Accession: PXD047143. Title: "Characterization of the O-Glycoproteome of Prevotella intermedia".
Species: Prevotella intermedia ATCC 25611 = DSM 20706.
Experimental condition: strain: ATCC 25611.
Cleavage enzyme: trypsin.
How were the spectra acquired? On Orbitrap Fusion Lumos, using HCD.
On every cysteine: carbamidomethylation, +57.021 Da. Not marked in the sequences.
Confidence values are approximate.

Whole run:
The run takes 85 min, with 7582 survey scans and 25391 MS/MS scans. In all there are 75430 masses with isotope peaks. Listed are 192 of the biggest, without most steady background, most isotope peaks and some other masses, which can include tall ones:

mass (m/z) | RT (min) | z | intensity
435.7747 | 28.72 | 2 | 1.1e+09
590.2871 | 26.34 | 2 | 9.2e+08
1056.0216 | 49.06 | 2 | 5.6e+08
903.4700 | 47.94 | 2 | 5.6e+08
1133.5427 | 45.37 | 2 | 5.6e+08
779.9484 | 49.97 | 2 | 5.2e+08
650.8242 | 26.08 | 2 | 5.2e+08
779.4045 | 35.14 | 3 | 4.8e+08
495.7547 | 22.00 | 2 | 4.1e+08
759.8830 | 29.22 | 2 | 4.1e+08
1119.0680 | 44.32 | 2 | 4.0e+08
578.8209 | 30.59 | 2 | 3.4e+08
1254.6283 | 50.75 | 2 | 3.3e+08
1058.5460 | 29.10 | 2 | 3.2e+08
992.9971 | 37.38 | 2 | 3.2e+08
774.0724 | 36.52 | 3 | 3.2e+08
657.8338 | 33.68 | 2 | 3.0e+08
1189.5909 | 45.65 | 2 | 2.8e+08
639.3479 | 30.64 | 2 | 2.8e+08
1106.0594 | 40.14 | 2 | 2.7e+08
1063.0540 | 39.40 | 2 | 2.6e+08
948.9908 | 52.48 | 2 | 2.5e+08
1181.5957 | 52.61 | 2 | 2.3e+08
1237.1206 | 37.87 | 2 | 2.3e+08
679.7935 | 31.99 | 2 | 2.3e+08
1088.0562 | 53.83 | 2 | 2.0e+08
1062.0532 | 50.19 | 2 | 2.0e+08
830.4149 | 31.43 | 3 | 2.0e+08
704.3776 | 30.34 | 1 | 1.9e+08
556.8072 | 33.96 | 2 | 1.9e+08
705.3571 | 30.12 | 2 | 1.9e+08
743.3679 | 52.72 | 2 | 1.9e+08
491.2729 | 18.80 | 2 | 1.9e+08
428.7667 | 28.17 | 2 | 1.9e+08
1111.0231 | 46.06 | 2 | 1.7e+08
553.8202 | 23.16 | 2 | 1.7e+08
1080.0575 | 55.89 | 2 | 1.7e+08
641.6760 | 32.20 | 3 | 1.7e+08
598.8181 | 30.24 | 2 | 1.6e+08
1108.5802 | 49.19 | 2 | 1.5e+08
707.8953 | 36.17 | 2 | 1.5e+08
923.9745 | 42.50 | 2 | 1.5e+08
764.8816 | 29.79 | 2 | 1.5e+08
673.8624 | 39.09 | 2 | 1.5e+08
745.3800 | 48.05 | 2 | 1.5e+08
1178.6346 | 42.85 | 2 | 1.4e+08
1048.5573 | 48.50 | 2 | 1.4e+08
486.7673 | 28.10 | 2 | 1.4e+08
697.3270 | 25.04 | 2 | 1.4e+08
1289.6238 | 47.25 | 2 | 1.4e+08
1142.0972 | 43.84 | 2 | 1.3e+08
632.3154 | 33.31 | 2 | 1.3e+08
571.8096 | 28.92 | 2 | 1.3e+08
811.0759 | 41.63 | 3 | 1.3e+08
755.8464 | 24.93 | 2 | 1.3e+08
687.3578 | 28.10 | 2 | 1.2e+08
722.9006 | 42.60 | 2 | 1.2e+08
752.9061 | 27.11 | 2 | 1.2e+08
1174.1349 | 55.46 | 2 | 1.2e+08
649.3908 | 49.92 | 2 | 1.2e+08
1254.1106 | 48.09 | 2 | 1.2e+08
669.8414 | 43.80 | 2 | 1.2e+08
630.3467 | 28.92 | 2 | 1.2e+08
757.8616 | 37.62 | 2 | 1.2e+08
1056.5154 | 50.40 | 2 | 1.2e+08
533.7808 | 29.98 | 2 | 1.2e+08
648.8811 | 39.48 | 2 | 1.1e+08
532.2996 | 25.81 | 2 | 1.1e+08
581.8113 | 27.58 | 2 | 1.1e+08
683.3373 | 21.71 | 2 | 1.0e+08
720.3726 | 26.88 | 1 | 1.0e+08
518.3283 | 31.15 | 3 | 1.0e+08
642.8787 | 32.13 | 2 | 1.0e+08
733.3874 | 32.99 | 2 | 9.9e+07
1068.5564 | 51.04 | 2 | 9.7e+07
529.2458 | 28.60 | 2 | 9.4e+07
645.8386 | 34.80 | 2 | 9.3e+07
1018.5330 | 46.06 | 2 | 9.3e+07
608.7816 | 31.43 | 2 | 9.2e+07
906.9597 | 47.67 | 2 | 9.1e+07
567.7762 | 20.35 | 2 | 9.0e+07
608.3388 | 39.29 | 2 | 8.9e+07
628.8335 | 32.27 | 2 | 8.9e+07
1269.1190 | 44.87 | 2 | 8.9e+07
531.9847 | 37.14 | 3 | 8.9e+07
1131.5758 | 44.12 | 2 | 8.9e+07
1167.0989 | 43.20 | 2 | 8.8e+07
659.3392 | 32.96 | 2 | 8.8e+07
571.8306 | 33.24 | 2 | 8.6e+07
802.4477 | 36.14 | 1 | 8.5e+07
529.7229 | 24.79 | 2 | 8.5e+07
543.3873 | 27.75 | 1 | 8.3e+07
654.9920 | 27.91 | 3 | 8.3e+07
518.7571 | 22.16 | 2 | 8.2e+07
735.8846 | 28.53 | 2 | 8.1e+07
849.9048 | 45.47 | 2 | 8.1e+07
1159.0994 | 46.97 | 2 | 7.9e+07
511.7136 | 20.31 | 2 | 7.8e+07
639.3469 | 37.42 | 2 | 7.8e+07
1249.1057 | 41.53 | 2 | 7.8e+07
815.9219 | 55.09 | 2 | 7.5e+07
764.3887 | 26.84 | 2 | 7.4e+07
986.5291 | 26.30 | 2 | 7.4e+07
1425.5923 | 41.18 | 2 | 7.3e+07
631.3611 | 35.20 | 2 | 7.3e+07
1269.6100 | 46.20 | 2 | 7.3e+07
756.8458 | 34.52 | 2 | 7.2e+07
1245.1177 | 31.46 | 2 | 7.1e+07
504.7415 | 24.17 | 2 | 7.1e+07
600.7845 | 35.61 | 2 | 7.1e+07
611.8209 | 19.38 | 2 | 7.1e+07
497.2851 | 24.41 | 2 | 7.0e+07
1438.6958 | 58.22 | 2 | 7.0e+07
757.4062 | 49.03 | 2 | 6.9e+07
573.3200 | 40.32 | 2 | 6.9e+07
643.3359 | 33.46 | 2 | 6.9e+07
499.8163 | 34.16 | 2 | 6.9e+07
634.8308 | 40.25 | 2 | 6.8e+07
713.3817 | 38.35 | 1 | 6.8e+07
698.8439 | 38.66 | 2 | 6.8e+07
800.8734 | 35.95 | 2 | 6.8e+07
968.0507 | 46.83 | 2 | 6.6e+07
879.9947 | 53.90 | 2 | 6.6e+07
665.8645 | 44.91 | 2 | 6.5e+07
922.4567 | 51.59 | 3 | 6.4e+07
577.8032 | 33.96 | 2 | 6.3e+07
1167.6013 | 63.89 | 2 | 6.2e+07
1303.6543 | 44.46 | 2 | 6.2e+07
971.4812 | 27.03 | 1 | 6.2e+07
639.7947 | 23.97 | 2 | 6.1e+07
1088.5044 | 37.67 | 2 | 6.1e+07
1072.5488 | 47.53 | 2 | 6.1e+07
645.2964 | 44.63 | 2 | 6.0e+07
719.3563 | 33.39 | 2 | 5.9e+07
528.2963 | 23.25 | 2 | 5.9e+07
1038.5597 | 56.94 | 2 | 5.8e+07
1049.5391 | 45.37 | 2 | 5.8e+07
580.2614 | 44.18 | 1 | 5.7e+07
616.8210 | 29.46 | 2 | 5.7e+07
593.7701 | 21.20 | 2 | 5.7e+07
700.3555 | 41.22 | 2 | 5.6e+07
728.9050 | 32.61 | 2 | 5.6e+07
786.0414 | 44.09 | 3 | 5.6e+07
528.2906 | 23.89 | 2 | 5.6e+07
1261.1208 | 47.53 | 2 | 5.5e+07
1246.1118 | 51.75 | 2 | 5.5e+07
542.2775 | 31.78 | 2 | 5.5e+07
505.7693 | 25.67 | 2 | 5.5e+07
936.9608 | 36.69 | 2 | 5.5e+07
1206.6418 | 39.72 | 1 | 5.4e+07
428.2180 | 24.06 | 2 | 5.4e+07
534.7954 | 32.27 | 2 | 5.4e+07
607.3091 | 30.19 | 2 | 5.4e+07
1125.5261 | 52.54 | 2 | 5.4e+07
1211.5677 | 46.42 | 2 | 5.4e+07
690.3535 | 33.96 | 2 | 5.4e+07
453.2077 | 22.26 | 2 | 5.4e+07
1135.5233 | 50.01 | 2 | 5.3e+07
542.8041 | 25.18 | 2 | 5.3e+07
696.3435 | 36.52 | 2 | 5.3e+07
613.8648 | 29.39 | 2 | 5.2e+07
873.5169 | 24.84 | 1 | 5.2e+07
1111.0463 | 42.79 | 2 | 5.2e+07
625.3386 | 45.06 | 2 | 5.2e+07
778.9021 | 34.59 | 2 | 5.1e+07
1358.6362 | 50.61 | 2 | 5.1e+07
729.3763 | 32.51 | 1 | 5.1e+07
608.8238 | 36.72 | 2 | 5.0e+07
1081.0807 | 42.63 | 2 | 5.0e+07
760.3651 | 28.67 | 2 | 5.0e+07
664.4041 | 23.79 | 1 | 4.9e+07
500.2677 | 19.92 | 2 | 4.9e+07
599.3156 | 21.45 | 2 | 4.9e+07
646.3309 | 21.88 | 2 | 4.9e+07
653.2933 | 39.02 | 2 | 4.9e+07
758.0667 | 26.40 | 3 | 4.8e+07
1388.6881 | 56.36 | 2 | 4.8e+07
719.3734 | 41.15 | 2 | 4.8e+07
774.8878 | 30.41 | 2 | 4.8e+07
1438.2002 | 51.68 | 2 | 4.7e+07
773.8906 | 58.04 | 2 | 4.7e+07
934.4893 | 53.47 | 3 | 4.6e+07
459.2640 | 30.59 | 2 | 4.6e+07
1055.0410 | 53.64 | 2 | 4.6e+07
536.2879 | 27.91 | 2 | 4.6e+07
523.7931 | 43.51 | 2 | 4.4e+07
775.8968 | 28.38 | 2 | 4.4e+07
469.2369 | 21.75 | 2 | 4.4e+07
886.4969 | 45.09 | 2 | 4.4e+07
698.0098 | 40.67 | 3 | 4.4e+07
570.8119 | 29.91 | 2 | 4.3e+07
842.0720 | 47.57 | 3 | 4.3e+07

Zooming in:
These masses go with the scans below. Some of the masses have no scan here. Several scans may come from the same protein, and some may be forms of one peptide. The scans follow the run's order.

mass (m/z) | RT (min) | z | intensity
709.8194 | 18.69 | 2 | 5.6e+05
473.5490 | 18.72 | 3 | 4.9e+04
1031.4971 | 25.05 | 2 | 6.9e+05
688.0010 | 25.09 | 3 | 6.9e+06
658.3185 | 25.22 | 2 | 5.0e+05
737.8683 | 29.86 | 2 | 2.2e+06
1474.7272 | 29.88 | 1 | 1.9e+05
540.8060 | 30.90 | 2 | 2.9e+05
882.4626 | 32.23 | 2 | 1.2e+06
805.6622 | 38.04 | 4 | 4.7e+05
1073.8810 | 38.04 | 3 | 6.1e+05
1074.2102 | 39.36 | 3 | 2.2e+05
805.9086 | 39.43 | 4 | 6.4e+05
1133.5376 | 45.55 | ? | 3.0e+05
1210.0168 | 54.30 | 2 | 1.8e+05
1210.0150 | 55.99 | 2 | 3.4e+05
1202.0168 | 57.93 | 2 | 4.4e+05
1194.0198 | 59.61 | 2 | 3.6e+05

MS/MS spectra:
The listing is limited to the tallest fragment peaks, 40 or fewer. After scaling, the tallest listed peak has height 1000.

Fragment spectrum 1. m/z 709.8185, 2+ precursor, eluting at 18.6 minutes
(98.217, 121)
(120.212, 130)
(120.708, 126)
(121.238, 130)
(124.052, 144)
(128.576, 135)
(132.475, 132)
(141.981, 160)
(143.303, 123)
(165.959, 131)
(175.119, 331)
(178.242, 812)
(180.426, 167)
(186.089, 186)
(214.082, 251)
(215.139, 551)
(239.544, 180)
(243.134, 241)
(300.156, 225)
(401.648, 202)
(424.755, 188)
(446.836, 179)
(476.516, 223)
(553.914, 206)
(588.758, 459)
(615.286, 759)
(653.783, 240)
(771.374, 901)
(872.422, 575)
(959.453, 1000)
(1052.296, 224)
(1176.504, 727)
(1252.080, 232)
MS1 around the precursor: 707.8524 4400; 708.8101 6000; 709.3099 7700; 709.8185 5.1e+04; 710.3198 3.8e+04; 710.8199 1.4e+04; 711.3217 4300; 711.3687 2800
Matches:
#1 LEGCSTGVSTHDR: 0.99
Source protein: Riboflavin biosynthesis protein RibBA (ribBA, A0A2A6EET6)
Annotated peaks: y9 = 959.453; y7 = 771.374; y5 = 615.286; y11 = 1176.504; y8 = 872.422; a2 = 215.139; y11(2+) = 588.758; y1 = 175.119; b2 = 243.134; b3 = 300.156

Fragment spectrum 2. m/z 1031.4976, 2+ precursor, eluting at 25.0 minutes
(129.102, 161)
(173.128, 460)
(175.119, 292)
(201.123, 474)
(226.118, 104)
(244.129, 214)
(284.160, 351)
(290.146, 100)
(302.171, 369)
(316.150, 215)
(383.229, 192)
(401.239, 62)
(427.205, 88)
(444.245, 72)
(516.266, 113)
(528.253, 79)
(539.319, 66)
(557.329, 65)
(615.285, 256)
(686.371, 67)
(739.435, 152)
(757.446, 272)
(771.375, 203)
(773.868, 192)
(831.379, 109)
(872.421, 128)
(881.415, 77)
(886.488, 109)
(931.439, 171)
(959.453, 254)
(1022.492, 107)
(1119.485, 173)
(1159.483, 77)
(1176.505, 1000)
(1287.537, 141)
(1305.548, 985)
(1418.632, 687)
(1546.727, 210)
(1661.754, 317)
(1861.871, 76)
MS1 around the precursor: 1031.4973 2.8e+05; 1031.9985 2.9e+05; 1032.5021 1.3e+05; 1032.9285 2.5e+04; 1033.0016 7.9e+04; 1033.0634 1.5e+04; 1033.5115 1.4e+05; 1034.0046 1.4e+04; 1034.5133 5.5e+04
Compared with scan 1, this peptide measures about 643.36 Da heavier. Shared peaks include that scan's y1, y5, y7, y8, y9 and y11. Moved by the same mass: that scan's b2 to 886.488 (b8 here).
Matches:
#1 TVTVDKLEGCSTGVSTHDR: 0.99
Source protein: Riboflavin biosynthesis protein RibBA (ribBA, A0A2A6EET6)
Annotated peaks: y11 = 1176.505; y12 = 1305.548; y13 = 1418.632; b2 = 201.123; a2 = 173.128; b3 = 302.171; b3-18 = 284.160; y15 = 1661.754; y1 = 175.119; b7 = 757.446; y5 = 615.285; y9 = 959.453; int. TVD = 316.150; int. DK = 244.129; y14 = 1546.727; y7 = 771.375; b4-18 = 383.229; y14(2+) = 773.868; y10 = 1119.485; y17(2+) = 931.439; b7-18 = 739.435; y12-18 = 1287.537; y8 = 872.421; b5 = 516.266; y15(2+) = 831.379; b8 = 886.488; parent-18(2+) = 1022.492; y2 = 290.146; y3 = 427.205; y4 = 528.253; y11-17 = 1159.483; y17 = 1861.871; int. TVDK = 444.245; b4 = 401.239

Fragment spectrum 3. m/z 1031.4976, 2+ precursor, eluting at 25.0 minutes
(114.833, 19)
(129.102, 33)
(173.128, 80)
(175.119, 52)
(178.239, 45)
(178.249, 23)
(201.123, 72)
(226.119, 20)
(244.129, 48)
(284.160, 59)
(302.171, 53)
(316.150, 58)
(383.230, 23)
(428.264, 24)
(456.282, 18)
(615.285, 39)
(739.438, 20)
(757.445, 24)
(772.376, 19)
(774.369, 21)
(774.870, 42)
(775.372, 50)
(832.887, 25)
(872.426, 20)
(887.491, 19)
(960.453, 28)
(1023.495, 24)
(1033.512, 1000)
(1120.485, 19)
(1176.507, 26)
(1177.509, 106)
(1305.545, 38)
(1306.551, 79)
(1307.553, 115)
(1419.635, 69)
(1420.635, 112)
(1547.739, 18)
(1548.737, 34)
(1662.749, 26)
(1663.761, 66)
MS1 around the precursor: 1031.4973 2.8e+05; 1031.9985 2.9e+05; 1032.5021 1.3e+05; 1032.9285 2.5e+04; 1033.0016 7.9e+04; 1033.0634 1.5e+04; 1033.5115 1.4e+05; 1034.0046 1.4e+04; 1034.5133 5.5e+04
The same precursor as scan 2 and at about the same time. Recurring here: that scan's b2, b3, b7, y1, y5, y8, y11 and y12.
Matches:
#1 TVTVDKLEGCSTGVSTHDR: 0.90
Source protein: Riboflavin biosynthesis protein RibBA (ribBA, A0A2A6EET6)
Annotated peaks: a2 = 173.128; b2 = 201.123; b3-18 = 284.160; b3 = 302.171; y1 = 175.119; y5 = 615.285; y12 = 1305.545; y11 = 1176.507; b7 = 757.445; b4-18 = 383.230; y8 = 872.426; b7-18 = 739.438

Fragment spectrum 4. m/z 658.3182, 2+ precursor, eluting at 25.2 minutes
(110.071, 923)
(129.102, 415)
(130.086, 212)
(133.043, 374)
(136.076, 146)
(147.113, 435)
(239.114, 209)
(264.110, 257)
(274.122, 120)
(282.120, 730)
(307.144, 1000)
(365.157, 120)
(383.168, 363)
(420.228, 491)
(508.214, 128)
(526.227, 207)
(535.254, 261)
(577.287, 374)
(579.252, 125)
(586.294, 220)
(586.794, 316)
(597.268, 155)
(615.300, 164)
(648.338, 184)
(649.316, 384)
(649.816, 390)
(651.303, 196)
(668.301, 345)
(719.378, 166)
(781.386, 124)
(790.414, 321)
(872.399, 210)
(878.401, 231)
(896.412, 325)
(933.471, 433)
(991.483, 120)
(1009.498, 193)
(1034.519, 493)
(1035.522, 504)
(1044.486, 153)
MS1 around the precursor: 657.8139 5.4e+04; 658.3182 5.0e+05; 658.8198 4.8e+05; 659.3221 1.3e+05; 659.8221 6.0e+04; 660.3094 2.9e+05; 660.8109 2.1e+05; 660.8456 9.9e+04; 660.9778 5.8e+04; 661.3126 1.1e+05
Matches:
#1 SGHTE(+14.02)AAIDLCK: 0.90
Source protein: Riboflavin biosynthesis protein RibBA (ribBA, A0A2A6EET6)
Annotated peaks: y2 = 307.144; imm(H) = 110.071; b3 = 282.120; y9 isotope = 1035.522; y9 = 1034.519; y3 = 420.228; y1 = 147.113; y8 = 933.471; y1-18 = 129.102; parent-18(2+) isotope = 649.816; parent-18(2+) = 649.316; imm(C(cam)) = 133.043; y10-18(2+) = 577.287; b4 = 383.168; b7 = 668.301; b9 = 896.412; y7 = 790.414; y10(2+) isotope = 586.794; y4 = 535.254; b3-18 = 264.110; b9-18 = 878.401; y10(2+) = 586.294; y1-17 = 130.086; int. HT = 239.114; b5 = 526.227; b10 = 1009.498; y5 = 648.338; y6 = 719.378; b6 = 597.268; b5-18 = 508.214; b6-18 = 579.252; b8 = 781.386; int. LC = 274.122; b4-18 = 365.157; b10-18 = 991.483

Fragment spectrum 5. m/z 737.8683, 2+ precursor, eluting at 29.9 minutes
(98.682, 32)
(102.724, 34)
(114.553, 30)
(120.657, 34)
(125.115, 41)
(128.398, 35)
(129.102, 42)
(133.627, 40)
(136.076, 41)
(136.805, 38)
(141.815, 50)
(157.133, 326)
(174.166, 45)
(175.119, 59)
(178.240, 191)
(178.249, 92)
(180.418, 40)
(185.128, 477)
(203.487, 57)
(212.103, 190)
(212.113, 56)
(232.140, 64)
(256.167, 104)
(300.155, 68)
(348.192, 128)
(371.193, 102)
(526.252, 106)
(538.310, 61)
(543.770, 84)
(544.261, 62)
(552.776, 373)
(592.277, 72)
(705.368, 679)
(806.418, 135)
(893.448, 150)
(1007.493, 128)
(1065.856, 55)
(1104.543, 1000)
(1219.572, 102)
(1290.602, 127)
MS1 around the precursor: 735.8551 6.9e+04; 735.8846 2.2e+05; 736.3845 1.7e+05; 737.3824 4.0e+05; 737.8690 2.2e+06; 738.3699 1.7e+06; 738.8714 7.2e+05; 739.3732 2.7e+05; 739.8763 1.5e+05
Matches:
#1 ALADPNSTPQTFGR: 0.99
Source protein: Riboflavin biosynthesis protein RibBA (ribBA, A0A2A6EET6)
Annotated peaks: y10 = 1104.543; y6 = 705.368; b2 = 185.128; y10(2+) = 552.776; a2 = 157.133; int. PN = 212.103; y8 = 893.448; y7 = 806.418; y9 = 1007.493; y12 = 1290.602; b3 = 256.167; y11 = 1219.572; b4 = 371.193; y10-18(2+) = 543.770; int. LAD = 300.155; y2 = 232.140; y10-17(2+) = 544.261; y1 = 175.119

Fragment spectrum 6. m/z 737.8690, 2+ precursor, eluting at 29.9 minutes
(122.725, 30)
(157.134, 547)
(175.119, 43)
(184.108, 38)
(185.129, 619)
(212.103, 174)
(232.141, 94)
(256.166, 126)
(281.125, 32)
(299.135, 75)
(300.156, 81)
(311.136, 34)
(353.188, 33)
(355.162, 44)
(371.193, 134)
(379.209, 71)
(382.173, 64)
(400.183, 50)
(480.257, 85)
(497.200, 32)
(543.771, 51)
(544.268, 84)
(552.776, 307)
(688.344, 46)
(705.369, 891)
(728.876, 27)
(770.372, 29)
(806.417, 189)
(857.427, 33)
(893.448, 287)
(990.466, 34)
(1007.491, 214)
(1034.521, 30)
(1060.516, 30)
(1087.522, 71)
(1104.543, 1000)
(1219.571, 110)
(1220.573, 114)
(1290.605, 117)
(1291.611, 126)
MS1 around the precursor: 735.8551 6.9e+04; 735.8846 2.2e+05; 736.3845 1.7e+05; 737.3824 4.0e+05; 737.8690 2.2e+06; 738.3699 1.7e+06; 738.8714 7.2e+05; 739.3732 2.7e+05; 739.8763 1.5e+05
The same precursor as scan 5 and at about the same time. Shared peaks include that scan's y6, y7, y8, y9, y10, y10(2+), y11 and y12.
Matches:
#1 ALADPNSTPQTFGR: 0.99
Source protein: Riboflavin biosynthesis protein RibBA (ribBA, A0A2A6EET6)
Annotated peaks: y10 = 1104.543; y6 = 705.369; b2 = 185.129; a2 = 157.134; y10(2+) = 552.776; y8 = 893.448; y9 = 1007.491; y7 = 806.417; int. PN = 212.103; b4 = 371.193; y12 isotope = 1291.611; b3 = 256.166; y12 = 1290.605; y11 isotope = 1220.573; y11 = 1219.571; y2 = 232.141; y4 = 480.257; y10-17(2+) = 544.268; int. LAD = 300.156; int. PNS = 299.135; y3 = 379.209; y10-17 = 1087.522; y10-18(2+) = 543.771; int. PNST = 400.183; y6-17 = 688.344; y1 = 175.119; int. PN-28 = 184.108; y9-17 = 990.466; int. PNS-18 = 281.125; b8 = 770.372

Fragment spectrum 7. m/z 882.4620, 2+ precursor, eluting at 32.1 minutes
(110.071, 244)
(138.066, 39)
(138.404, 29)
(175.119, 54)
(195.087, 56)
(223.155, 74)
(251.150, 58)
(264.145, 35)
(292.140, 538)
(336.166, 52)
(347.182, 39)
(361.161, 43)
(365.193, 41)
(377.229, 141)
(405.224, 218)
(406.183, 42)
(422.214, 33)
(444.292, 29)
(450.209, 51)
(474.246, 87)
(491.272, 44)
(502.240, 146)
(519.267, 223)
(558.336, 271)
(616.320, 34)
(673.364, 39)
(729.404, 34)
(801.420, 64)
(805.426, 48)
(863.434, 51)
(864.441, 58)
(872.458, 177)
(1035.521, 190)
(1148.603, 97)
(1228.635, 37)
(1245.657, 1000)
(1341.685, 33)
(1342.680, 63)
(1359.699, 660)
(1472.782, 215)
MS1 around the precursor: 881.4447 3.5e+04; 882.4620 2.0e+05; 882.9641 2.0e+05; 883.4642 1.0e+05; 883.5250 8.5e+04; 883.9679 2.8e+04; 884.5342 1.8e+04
Matches:
#1 PGHINPLYAQDNGVLR: 0.99
Source protein: Riboflavin biosynthesis protein RibBA (ribBA, A0A2A6EET6)
Annotated peaks: y11 = 1245.657; y12 = 1359.699; b3 = 292.140; y5 = 558.336; imm(H) = 110.071; b5 = 519.267; b4 = 405.224; y13 = 1472.782; y9 = 1035.521; y8 = 872.458; b5-17 = 502.240; a4 = 377.229; y10 = 1148.603; int. HI-28 = 223.155; y7 = 801.420; y12-17 = 1342.680; int. HI = 251.150; int. GH = 195.087; y1 = 175.119; y14(2+) = 805.426; a5 = 491.272; int. HIN = 365.193; y6 = 673.364; y11-17 = 1228.635; a3 = 264.145; b6 = 616.320; b7 = 729.404; int. GHIN = 422.214; y12-18 = 1341.685; y4 = 444.292

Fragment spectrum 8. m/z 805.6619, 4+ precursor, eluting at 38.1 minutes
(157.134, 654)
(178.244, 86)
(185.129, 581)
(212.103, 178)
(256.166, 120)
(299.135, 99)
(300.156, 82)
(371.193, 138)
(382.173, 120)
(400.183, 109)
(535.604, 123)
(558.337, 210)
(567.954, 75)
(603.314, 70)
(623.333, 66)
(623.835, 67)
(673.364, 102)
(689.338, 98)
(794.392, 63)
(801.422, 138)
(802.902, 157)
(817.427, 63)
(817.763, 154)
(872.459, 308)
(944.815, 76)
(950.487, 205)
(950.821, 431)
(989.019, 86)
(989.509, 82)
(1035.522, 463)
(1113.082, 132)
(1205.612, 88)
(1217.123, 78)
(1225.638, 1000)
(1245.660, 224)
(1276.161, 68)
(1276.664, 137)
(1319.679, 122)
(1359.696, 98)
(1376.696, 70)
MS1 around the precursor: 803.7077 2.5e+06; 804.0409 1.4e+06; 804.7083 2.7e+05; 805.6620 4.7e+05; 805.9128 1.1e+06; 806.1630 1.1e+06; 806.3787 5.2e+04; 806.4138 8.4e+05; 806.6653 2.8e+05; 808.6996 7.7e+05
Against scan 7, this peptide measures about 1455.71 Da heavier. Recurring here: that scan's y5, y6, y7, y8, y9, y11 and y12.
Matches:
#1 ALADPNSTPQTFGRPGHINPLYAQDNGVLR: 0.99
Source protein: Riboflavin biosynthesis protein RibBA (ribBA, A0A2A6EET6)
Annotated peaks: y22(2+) = 1225.638; a2 = 157.134; b2 = 185.129; y9 = 1035.522; y26(3+) isotope = 950.821; y8 = 872.459; y11 = 1245.660; y5 = 558.337; y26(3+) = 950.487; int. PN = 212.103; y22(3+) isotope = 817.763; b4 = 371.193; y7 = 801.422; y23(2+) isotope = 1276.664; y20(2+) = 1113.082; y24(2+) = 1319.679; b3 = 256.166; int. PNST = 400.183; y6 = 673.364; int. PNS = 299.135; y12 = 1359.696; y18(2+) = 989.019; int. LAD = 300.156; y22-17(2+) = 1217.123; y25(2+) = 1376.696; y23(2+) = 1276.161; y11(2+) isotope = 623.835; y11(2+) = 623.333; y22(3+) = 817.427

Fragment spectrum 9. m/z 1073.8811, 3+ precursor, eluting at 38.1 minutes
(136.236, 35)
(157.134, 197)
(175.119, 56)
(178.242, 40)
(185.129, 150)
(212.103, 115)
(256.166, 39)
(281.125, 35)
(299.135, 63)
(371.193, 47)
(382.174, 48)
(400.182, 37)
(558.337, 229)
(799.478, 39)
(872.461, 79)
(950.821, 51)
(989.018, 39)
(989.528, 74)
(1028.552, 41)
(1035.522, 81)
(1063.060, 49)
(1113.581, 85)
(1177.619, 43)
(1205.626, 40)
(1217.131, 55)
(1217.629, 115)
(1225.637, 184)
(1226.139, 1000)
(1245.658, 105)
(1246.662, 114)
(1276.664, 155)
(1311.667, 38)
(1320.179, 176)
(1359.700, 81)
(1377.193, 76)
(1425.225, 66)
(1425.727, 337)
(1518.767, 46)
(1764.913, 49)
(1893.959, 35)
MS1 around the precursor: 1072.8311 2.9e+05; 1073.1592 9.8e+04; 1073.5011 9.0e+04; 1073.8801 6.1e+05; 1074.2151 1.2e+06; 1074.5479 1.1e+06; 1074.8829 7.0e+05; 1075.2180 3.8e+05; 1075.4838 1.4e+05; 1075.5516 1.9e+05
The same neutral mass as scan 8, in a different charge state and at about the same time. Shared peaks include scan 8's b4, y5, y8, y9, y11, y12, y18(2+) and y22(2+).
Matches:
#1 ALADPNSTPQTFGRPGHINPLYAQDNGVLR: 0.90
Source protein: Riboflavin biosynthesis protein RibBA (ribBA, A0A2A6EET6)
Annotated peaks: y5 = 558.337; a2 = 157.134; y22(2+) = 1225.637; b2 = 185.129; y22-17(2+) isotope = 1217.629; y11 isotope = 1246.662; y11 = 1245.658; y9 = 1035.522; y12 = 1359.700; y8 = 872.461; y18(2+) isotope = 989.528; y26(2+) = 1425.225; int. PNS = 299.135; y1 = 175.119; y22-17(2+) = 1217.131; b4 = 371.193; y18(2+) = 989.018; b3 = 256.166; int. PNST = 400.182; int. PNS-18 = 281.125

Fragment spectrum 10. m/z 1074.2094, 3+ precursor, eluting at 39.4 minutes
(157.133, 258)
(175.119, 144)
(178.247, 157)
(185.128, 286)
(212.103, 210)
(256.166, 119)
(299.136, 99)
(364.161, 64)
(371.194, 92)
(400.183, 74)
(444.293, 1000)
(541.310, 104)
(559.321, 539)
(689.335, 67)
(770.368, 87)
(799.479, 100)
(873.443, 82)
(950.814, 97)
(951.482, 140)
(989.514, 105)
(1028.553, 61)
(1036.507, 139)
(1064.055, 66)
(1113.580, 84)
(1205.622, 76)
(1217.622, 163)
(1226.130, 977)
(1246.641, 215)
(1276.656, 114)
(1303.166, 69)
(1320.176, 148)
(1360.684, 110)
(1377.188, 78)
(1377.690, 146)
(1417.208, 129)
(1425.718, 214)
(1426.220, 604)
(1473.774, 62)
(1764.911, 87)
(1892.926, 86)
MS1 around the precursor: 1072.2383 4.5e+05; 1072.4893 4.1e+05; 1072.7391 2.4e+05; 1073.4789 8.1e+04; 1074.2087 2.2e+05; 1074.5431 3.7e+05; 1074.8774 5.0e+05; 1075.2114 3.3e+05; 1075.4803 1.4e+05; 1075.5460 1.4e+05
Compared with scan 9, this peptide measures about 0.98 Da heavier. Shared peaks include that scan's b2, b3, b4 and y1. Shifted by that mass: that scan's y5 to 559.321, y8 to 873.443, y9 to 1036.507, y11 to 1246.641, y12 to 1360.684.
Matches:
#1 ALADPNSTPQTFGRPGHINPLYAQDN(+0.98)GVLR: 0.99
Source protein: Riboflavin biosynthesis protein RibBA (ribBA, A0A2A6EET6)
Annotated peaks: y4 = 444.293; y22(2+) = 1226.130; y26(2+) isotope = 1426.220; y5 = 559.321; b2 = 185.128; a2 = 157.133; y11 = 1246.641; y26(2+) = 1425.718; int. PN = 212.103; y22-17(2+) = 1217.622; y24(2+) = 1320.176; y25(2+) isotope = 1377.690; y1 = 175.119; y9 = 1036.507; y26-17(2+) = 1417.208; b3 = 256.166; y23(2+) = 1276.656; y12 = 1360.684; y18(2+) = 989.514; int. PNS = 299.136; b4 = 371.194; y16 = 1764.911; b8 = 770.368; y20(2+) = 1113.580; y8 = 873.443; y25(2+) = 1377.188; int. PNST = 400.183; y13 = 1473.774

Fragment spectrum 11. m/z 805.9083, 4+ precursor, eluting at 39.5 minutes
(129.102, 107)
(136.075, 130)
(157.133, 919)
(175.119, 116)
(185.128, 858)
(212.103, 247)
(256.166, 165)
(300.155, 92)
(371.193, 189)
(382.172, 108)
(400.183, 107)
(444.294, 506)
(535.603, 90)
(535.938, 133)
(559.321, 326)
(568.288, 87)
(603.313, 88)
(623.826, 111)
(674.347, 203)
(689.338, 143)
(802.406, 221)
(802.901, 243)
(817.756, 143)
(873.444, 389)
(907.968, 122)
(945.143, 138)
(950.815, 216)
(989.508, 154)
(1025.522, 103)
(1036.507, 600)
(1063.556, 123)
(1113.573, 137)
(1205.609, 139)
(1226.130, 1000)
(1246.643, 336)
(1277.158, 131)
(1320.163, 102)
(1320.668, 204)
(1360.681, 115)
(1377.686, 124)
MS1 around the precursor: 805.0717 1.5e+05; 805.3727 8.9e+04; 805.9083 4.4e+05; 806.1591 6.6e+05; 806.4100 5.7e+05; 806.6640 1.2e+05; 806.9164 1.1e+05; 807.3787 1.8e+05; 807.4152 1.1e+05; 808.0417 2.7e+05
The same neutral mass as scan 10, in a different charge state and at about the same time. The peaks in common include scan 10's y8, y9, y11, y12, y18(2+), y20(2+), y22(2+) and y24(2+).
Matches:
#1 ALADPNSTPQTFGRPGHINPLYAQDN(+0.98)GVLR: 0.99
Source protein: Riboflavin biosynthesis protein RibBA (ribBA, A0A2A6EET6)
Annotated peaks: y22(2+) = 1226.130; a2 = 157.133; b2 = 185.128; y9 = 1036.507; y4 = 444.294; y8 = 873.444; y11 = 1246.643; y5 = 559.321; int. PN = 212.103; y7 = 802.406; y26(3+) = 950.815; y24(2+) isotope = 1320.668; y6 = 674.347; b4 = 371.193; b3 = 256.166; y18(2+) = 989.508; y22(3+) = 817.756; y20(2+) = 1113.573; imm(Y) = 136.075; y1 = 175.119; y12 = 1360.681; y11(2+) = 623.826; int. PNST = 400.183; y24(2+) = 1320.163; int. LAD = 300.155

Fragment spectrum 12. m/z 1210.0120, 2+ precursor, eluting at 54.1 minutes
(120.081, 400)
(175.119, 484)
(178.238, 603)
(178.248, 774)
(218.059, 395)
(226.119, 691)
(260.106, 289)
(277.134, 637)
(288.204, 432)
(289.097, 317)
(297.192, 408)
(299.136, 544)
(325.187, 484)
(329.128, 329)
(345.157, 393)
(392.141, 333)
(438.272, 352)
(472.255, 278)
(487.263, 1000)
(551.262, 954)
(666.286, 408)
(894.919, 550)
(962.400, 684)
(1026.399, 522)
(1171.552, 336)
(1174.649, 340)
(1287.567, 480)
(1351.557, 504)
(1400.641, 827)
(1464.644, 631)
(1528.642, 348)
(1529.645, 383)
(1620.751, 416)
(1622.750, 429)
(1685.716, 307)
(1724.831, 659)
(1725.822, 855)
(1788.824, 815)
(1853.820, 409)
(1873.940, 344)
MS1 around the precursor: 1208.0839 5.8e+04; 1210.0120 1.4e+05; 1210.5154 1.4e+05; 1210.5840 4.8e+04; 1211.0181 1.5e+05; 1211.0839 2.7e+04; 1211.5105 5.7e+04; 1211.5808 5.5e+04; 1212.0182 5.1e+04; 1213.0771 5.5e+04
Matches:
#1 MAGCFPAGVLM(+15.99)EIMNDDGTM(+15.99)AR: 0.90
Source protein: Riboflavin biosynthesis protein RibBA (ribBA, A0A2A6EET6)
Annotated peaks: y5-64 = 487.263; y5 = 551.262; y17-64 = 1788.824; y9-64 = 962.400; y13-64 = 1464.644; y9 = 1026.399; y12-64 = 1351.557; y1 = 175.119; y6 = 666.286; imm(F) = 120.081; y13 isotope = 1529.645; y13 = 1528.642; b3 = 260.106

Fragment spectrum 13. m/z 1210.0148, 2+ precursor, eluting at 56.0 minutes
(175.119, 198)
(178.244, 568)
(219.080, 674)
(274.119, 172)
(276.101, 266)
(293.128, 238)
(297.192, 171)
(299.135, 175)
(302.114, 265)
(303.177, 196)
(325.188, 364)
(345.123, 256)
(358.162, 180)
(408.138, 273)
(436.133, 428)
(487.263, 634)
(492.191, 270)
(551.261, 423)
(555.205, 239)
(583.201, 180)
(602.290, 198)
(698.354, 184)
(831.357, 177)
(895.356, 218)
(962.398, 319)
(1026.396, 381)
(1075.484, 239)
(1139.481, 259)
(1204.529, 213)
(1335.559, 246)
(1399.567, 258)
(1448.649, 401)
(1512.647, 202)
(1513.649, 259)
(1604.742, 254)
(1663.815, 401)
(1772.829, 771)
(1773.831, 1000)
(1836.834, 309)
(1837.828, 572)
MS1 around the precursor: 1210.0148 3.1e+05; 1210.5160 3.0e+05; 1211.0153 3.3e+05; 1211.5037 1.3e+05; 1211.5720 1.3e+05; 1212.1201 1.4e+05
The same precursor as scan 12, but 2 min later. A modification may sit on another residue here, which would move the fragments between the two sites. Shared peaks include scan 12's y1, y5 and y9.
Matches:
#1 M(+15.99)AGCFPAGVLMEIMNDDGTM(+15.99)AR: 0.99
Source protein: Riboflavin biosynthesis protein RibBA (ribBA, A0A2A6EET6)
Annotated peaks: y17-64 isotope = 1773.831; y17-64 = 1772.829; b2 = 219.080; y5-64 = 487.263; y17 isotope = 1837.828; b4 = 436.133; y5 = 551.261; y13-64 = 1448.649; y9 = 1026.396; int. PAGV = 325.188; y9-64 = 962.398; y17 = 1836.834; a4 = 408.138; b3 = 276.101; y10 = 1139.481; y13 isotope = 1513.649; y12 = 1399.567; y15-64 = 1604.742; y12-64 = 1335.559; y10-64 = 1075.484; a5 = 555.205; y8 = 895.356; y11-64 = 1204.529; y13 = 1512.647; y6-64 = 602.290; y1 = 175.119; b5 = 583.201; y8-64 = 831.357

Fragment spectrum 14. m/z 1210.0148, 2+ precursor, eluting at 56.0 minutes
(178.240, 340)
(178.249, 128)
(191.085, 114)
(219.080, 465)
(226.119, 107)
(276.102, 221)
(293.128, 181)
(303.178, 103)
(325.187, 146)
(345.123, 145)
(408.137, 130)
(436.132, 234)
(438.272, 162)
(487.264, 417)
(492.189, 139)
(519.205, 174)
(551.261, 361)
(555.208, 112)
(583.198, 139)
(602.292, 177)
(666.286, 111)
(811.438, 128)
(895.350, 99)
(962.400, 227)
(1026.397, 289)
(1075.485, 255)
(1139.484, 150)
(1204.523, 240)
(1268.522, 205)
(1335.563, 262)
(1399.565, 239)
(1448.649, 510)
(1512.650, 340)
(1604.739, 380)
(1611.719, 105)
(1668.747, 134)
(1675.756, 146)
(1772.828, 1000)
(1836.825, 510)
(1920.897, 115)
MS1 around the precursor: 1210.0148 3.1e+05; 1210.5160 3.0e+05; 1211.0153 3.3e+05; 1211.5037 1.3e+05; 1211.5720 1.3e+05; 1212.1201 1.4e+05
The same precursor as scan 13 and at about the same time. Recurring here: scan 13's b5, y5, y8, y9, y10, y12, y13 and y17.
Matches:
#1 M(+15.99)AGCFPAGVLMEIMNDDGTM(+15.99)AR: 0.99
Source protein: Riboflavin biosynthesis protein RibBA (ribBA, A0A2A6EET6)
Annotated peaks: y17-64 = 1772.828; y17 = 1836.825; y13-64 = 1448.649; b2 = 219.080; y5-64 = 487.264; y15-64 = 1604.739; y5 = 551.261; y13 = 1512.650; y9 = 1026.397; y12-64 = 1335.563; y10-64 = 1075.485; y11-64 = 1204.523; y12 = 1399.565; b4 = 436.132; y9-64 = 962.400; b3 = 276.102; y11 = 1268.522; y6-64 = 602.292; b5-64 = 519.205; int. PAGVL = 438.272; y10 = 1139.484; int. PAGV = 325.187; b5 = 583.198; y15 = 1668.747; a4 = 408.137; a2 = 191.085; a5 = 555.208; y6 = 666.286; int. PAG = 226.119; y14 = 1611.719; y8 = 895.350

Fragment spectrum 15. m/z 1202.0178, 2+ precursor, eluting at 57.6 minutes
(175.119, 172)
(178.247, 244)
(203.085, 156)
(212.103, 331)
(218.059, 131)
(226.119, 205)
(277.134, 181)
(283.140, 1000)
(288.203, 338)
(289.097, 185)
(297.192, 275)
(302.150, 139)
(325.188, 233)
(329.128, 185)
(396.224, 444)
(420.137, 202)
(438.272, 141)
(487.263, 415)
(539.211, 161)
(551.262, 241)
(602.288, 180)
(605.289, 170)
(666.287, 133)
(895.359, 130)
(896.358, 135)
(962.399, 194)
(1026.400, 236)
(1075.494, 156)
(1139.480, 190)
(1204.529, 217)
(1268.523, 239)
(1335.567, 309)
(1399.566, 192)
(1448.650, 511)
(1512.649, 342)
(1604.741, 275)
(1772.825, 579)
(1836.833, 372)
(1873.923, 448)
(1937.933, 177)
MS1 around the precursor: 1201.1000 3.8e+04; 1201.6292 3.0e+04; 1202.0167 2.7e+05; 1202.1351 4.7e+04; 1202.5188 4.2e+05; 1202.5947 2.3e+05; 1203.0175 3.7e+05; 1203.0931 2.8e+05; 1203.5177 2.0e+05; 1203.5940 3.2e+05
Against scan 12, the neutral mass is about 15.99 Da lighter. Recurring here: that scan's y1, y5, y6 and y9. Moved by the same mass: that scan's y13 to 1512.649.
Matches:
#1 MAGCFPAGVLMEIMNDDGTM(+15.99)AR: 0.99
Source protein: Riboflavin biosynthesis protein RibBA (ribBA, A0A2A6EET6)
Annotated peaks: y17-64 = 1772.825; y13-64 = 1448.650; y5-64 = 487.263; y17 = 1836.833; y13 = 1512.649; y12-64 = 1335.567; y15-64 = 1604.741; y5 = 551.262; y11 = 1268.523; y9 = 1026.400; int. PAGV = 325.188; y11-64 = 1204.529; int. PAG = 226.119; b4 = 420.137; y9-64 = 962.399; y12 = 1399.566; y10 = 1139.480; int. AGC = 289.097; y6-64 = 602.288; y1 = 175.119; b2 = 203.085; int. PAGVL = 438.272; y8 isotope = 896.358; y6 = 666.287; y8 = 895.359

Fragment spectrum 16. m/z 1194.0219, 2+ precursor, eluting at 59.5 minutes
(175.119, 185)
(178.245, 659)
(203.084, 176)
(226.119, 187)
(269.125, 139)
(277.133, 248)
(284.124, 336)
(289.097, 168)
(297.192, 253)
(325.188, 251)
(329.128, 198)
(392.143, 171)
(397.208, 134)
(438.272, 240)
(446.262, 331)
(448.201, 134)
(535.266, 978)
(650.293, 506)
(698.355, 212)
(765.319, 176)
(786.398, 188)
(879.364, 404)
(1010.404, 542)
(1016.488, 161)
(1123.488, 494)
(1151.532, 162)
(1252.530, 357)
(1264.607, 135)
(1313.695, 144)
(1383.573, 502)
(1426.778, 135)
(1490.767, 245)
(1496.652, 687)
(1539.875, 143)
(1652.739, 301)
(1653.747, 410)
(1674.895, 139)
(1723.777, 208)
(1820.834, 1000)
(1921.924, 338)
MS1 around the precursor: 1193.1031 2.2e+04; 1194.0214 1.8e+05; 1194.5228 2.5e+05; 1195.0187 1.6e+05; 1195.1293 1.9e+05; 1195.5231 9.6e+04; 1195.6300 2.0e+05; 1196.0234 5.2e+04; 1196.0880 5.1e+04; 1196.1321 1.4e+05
Relative to scan 15, this peptide measures about 15.99 Da lighter. The peaks in common include scan 15's b2 and y1. Moved by the same mass: that scan's y5 to 535.266, y6 to 650.293, y8 to 879.364, y9 to 1010.404, y10 to 1123.488.
Matches:
#1 MAGCFPAGVLMEIMNDDGTMAR: 0.99
Source protein: Riboflavin biosynthesis protein RibBA (ribBA, A0A2A6EET6)
Annotated peaks: y17 = 1820.834; y5 = 535.266; y13 = 1496.652; y9 = 1010.404; y6 = 650.293; y12 = 1383.573; y10 = 1123.488; y15 isotope = 1653.747; y8 = 879.364; y11 = 1252.530; y15 = 1652.739; int. PAGV = 325.188; int. PAGVL = 438.272; y16 = 1723.777; int. PAG = 226.119; y1 = 175.119; b2 = 203.084; y7 = 765.319; int. AGC = 289.097

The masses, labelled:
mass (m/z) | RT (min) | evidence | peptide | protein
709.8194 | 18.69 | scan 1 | LEGCSTGVSTHDR | ribBA
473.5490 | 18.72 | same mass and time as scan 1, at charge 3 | LEGCSTGVSTHDR | ribBA
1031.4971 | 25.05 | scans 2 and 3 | TVTVDKLEGCSTGVSTHDR | ribBA
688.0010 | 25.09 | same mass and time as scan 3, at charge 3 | TVTVDKLEGCSTGVSTHDR | ribBA
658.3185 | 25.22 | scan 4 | SGHTE(+14.02)AAIDLCK | ribBA
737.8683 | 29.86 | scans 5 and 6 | ALADPNSTPQTFGR | ribBA
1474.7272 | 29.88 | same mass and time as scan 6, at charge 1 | ALADPNSTPQTFGR | ribBA
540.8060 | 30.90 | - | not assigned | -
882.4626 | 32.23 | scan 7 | PGHINPLYAQDNGVLR | ribBA
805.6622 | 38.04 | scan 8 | ALADPNSTPQTFGRPGHINPLYAQDNGVLR | ribBA
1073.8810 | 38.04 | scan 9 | ALADPNSTPQTFGRPGHINPLYAQDNGVLR | ribBA
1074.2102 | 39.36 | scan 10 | ALADPNSTPQTFGRPGHINPLYAQDN(+0.98)GVLR | ribBA
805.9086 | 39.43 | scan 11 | ALADPNSTPQTFGRPGHINPLYAQDN(+0.98)GVLR | ribBA
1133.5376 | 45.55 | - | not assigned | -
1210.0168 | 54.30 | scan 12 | MAGCFPAGVLM(+15.99)EIMNDDGTM(+15.99)AR | ribBA
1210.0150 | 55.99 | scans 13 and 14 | M(+15.99)AGCFPAGVLMEIMNDDGTM(+15.99)AR | ribBA
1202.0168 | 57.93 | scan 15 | MAGCFPAGVLMEIMNDDGTM(+15.99)AR | ribBA
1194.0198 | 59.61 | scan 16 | MAGCFPAGVLMEIMNDDGTMAR | ribBA

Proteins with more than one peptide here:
- Scans 1, 2, 3, 4, 5, 6, 7, 8, 9, 10, 11, 12, 13, 14, 15 and 16: 7 peptides of Riboflavin biosynthesis protein RibBA (ribBA, A0A2A6EET6). These scans cover residues 89-107, 113-142 and 144-177 of its 402 residues.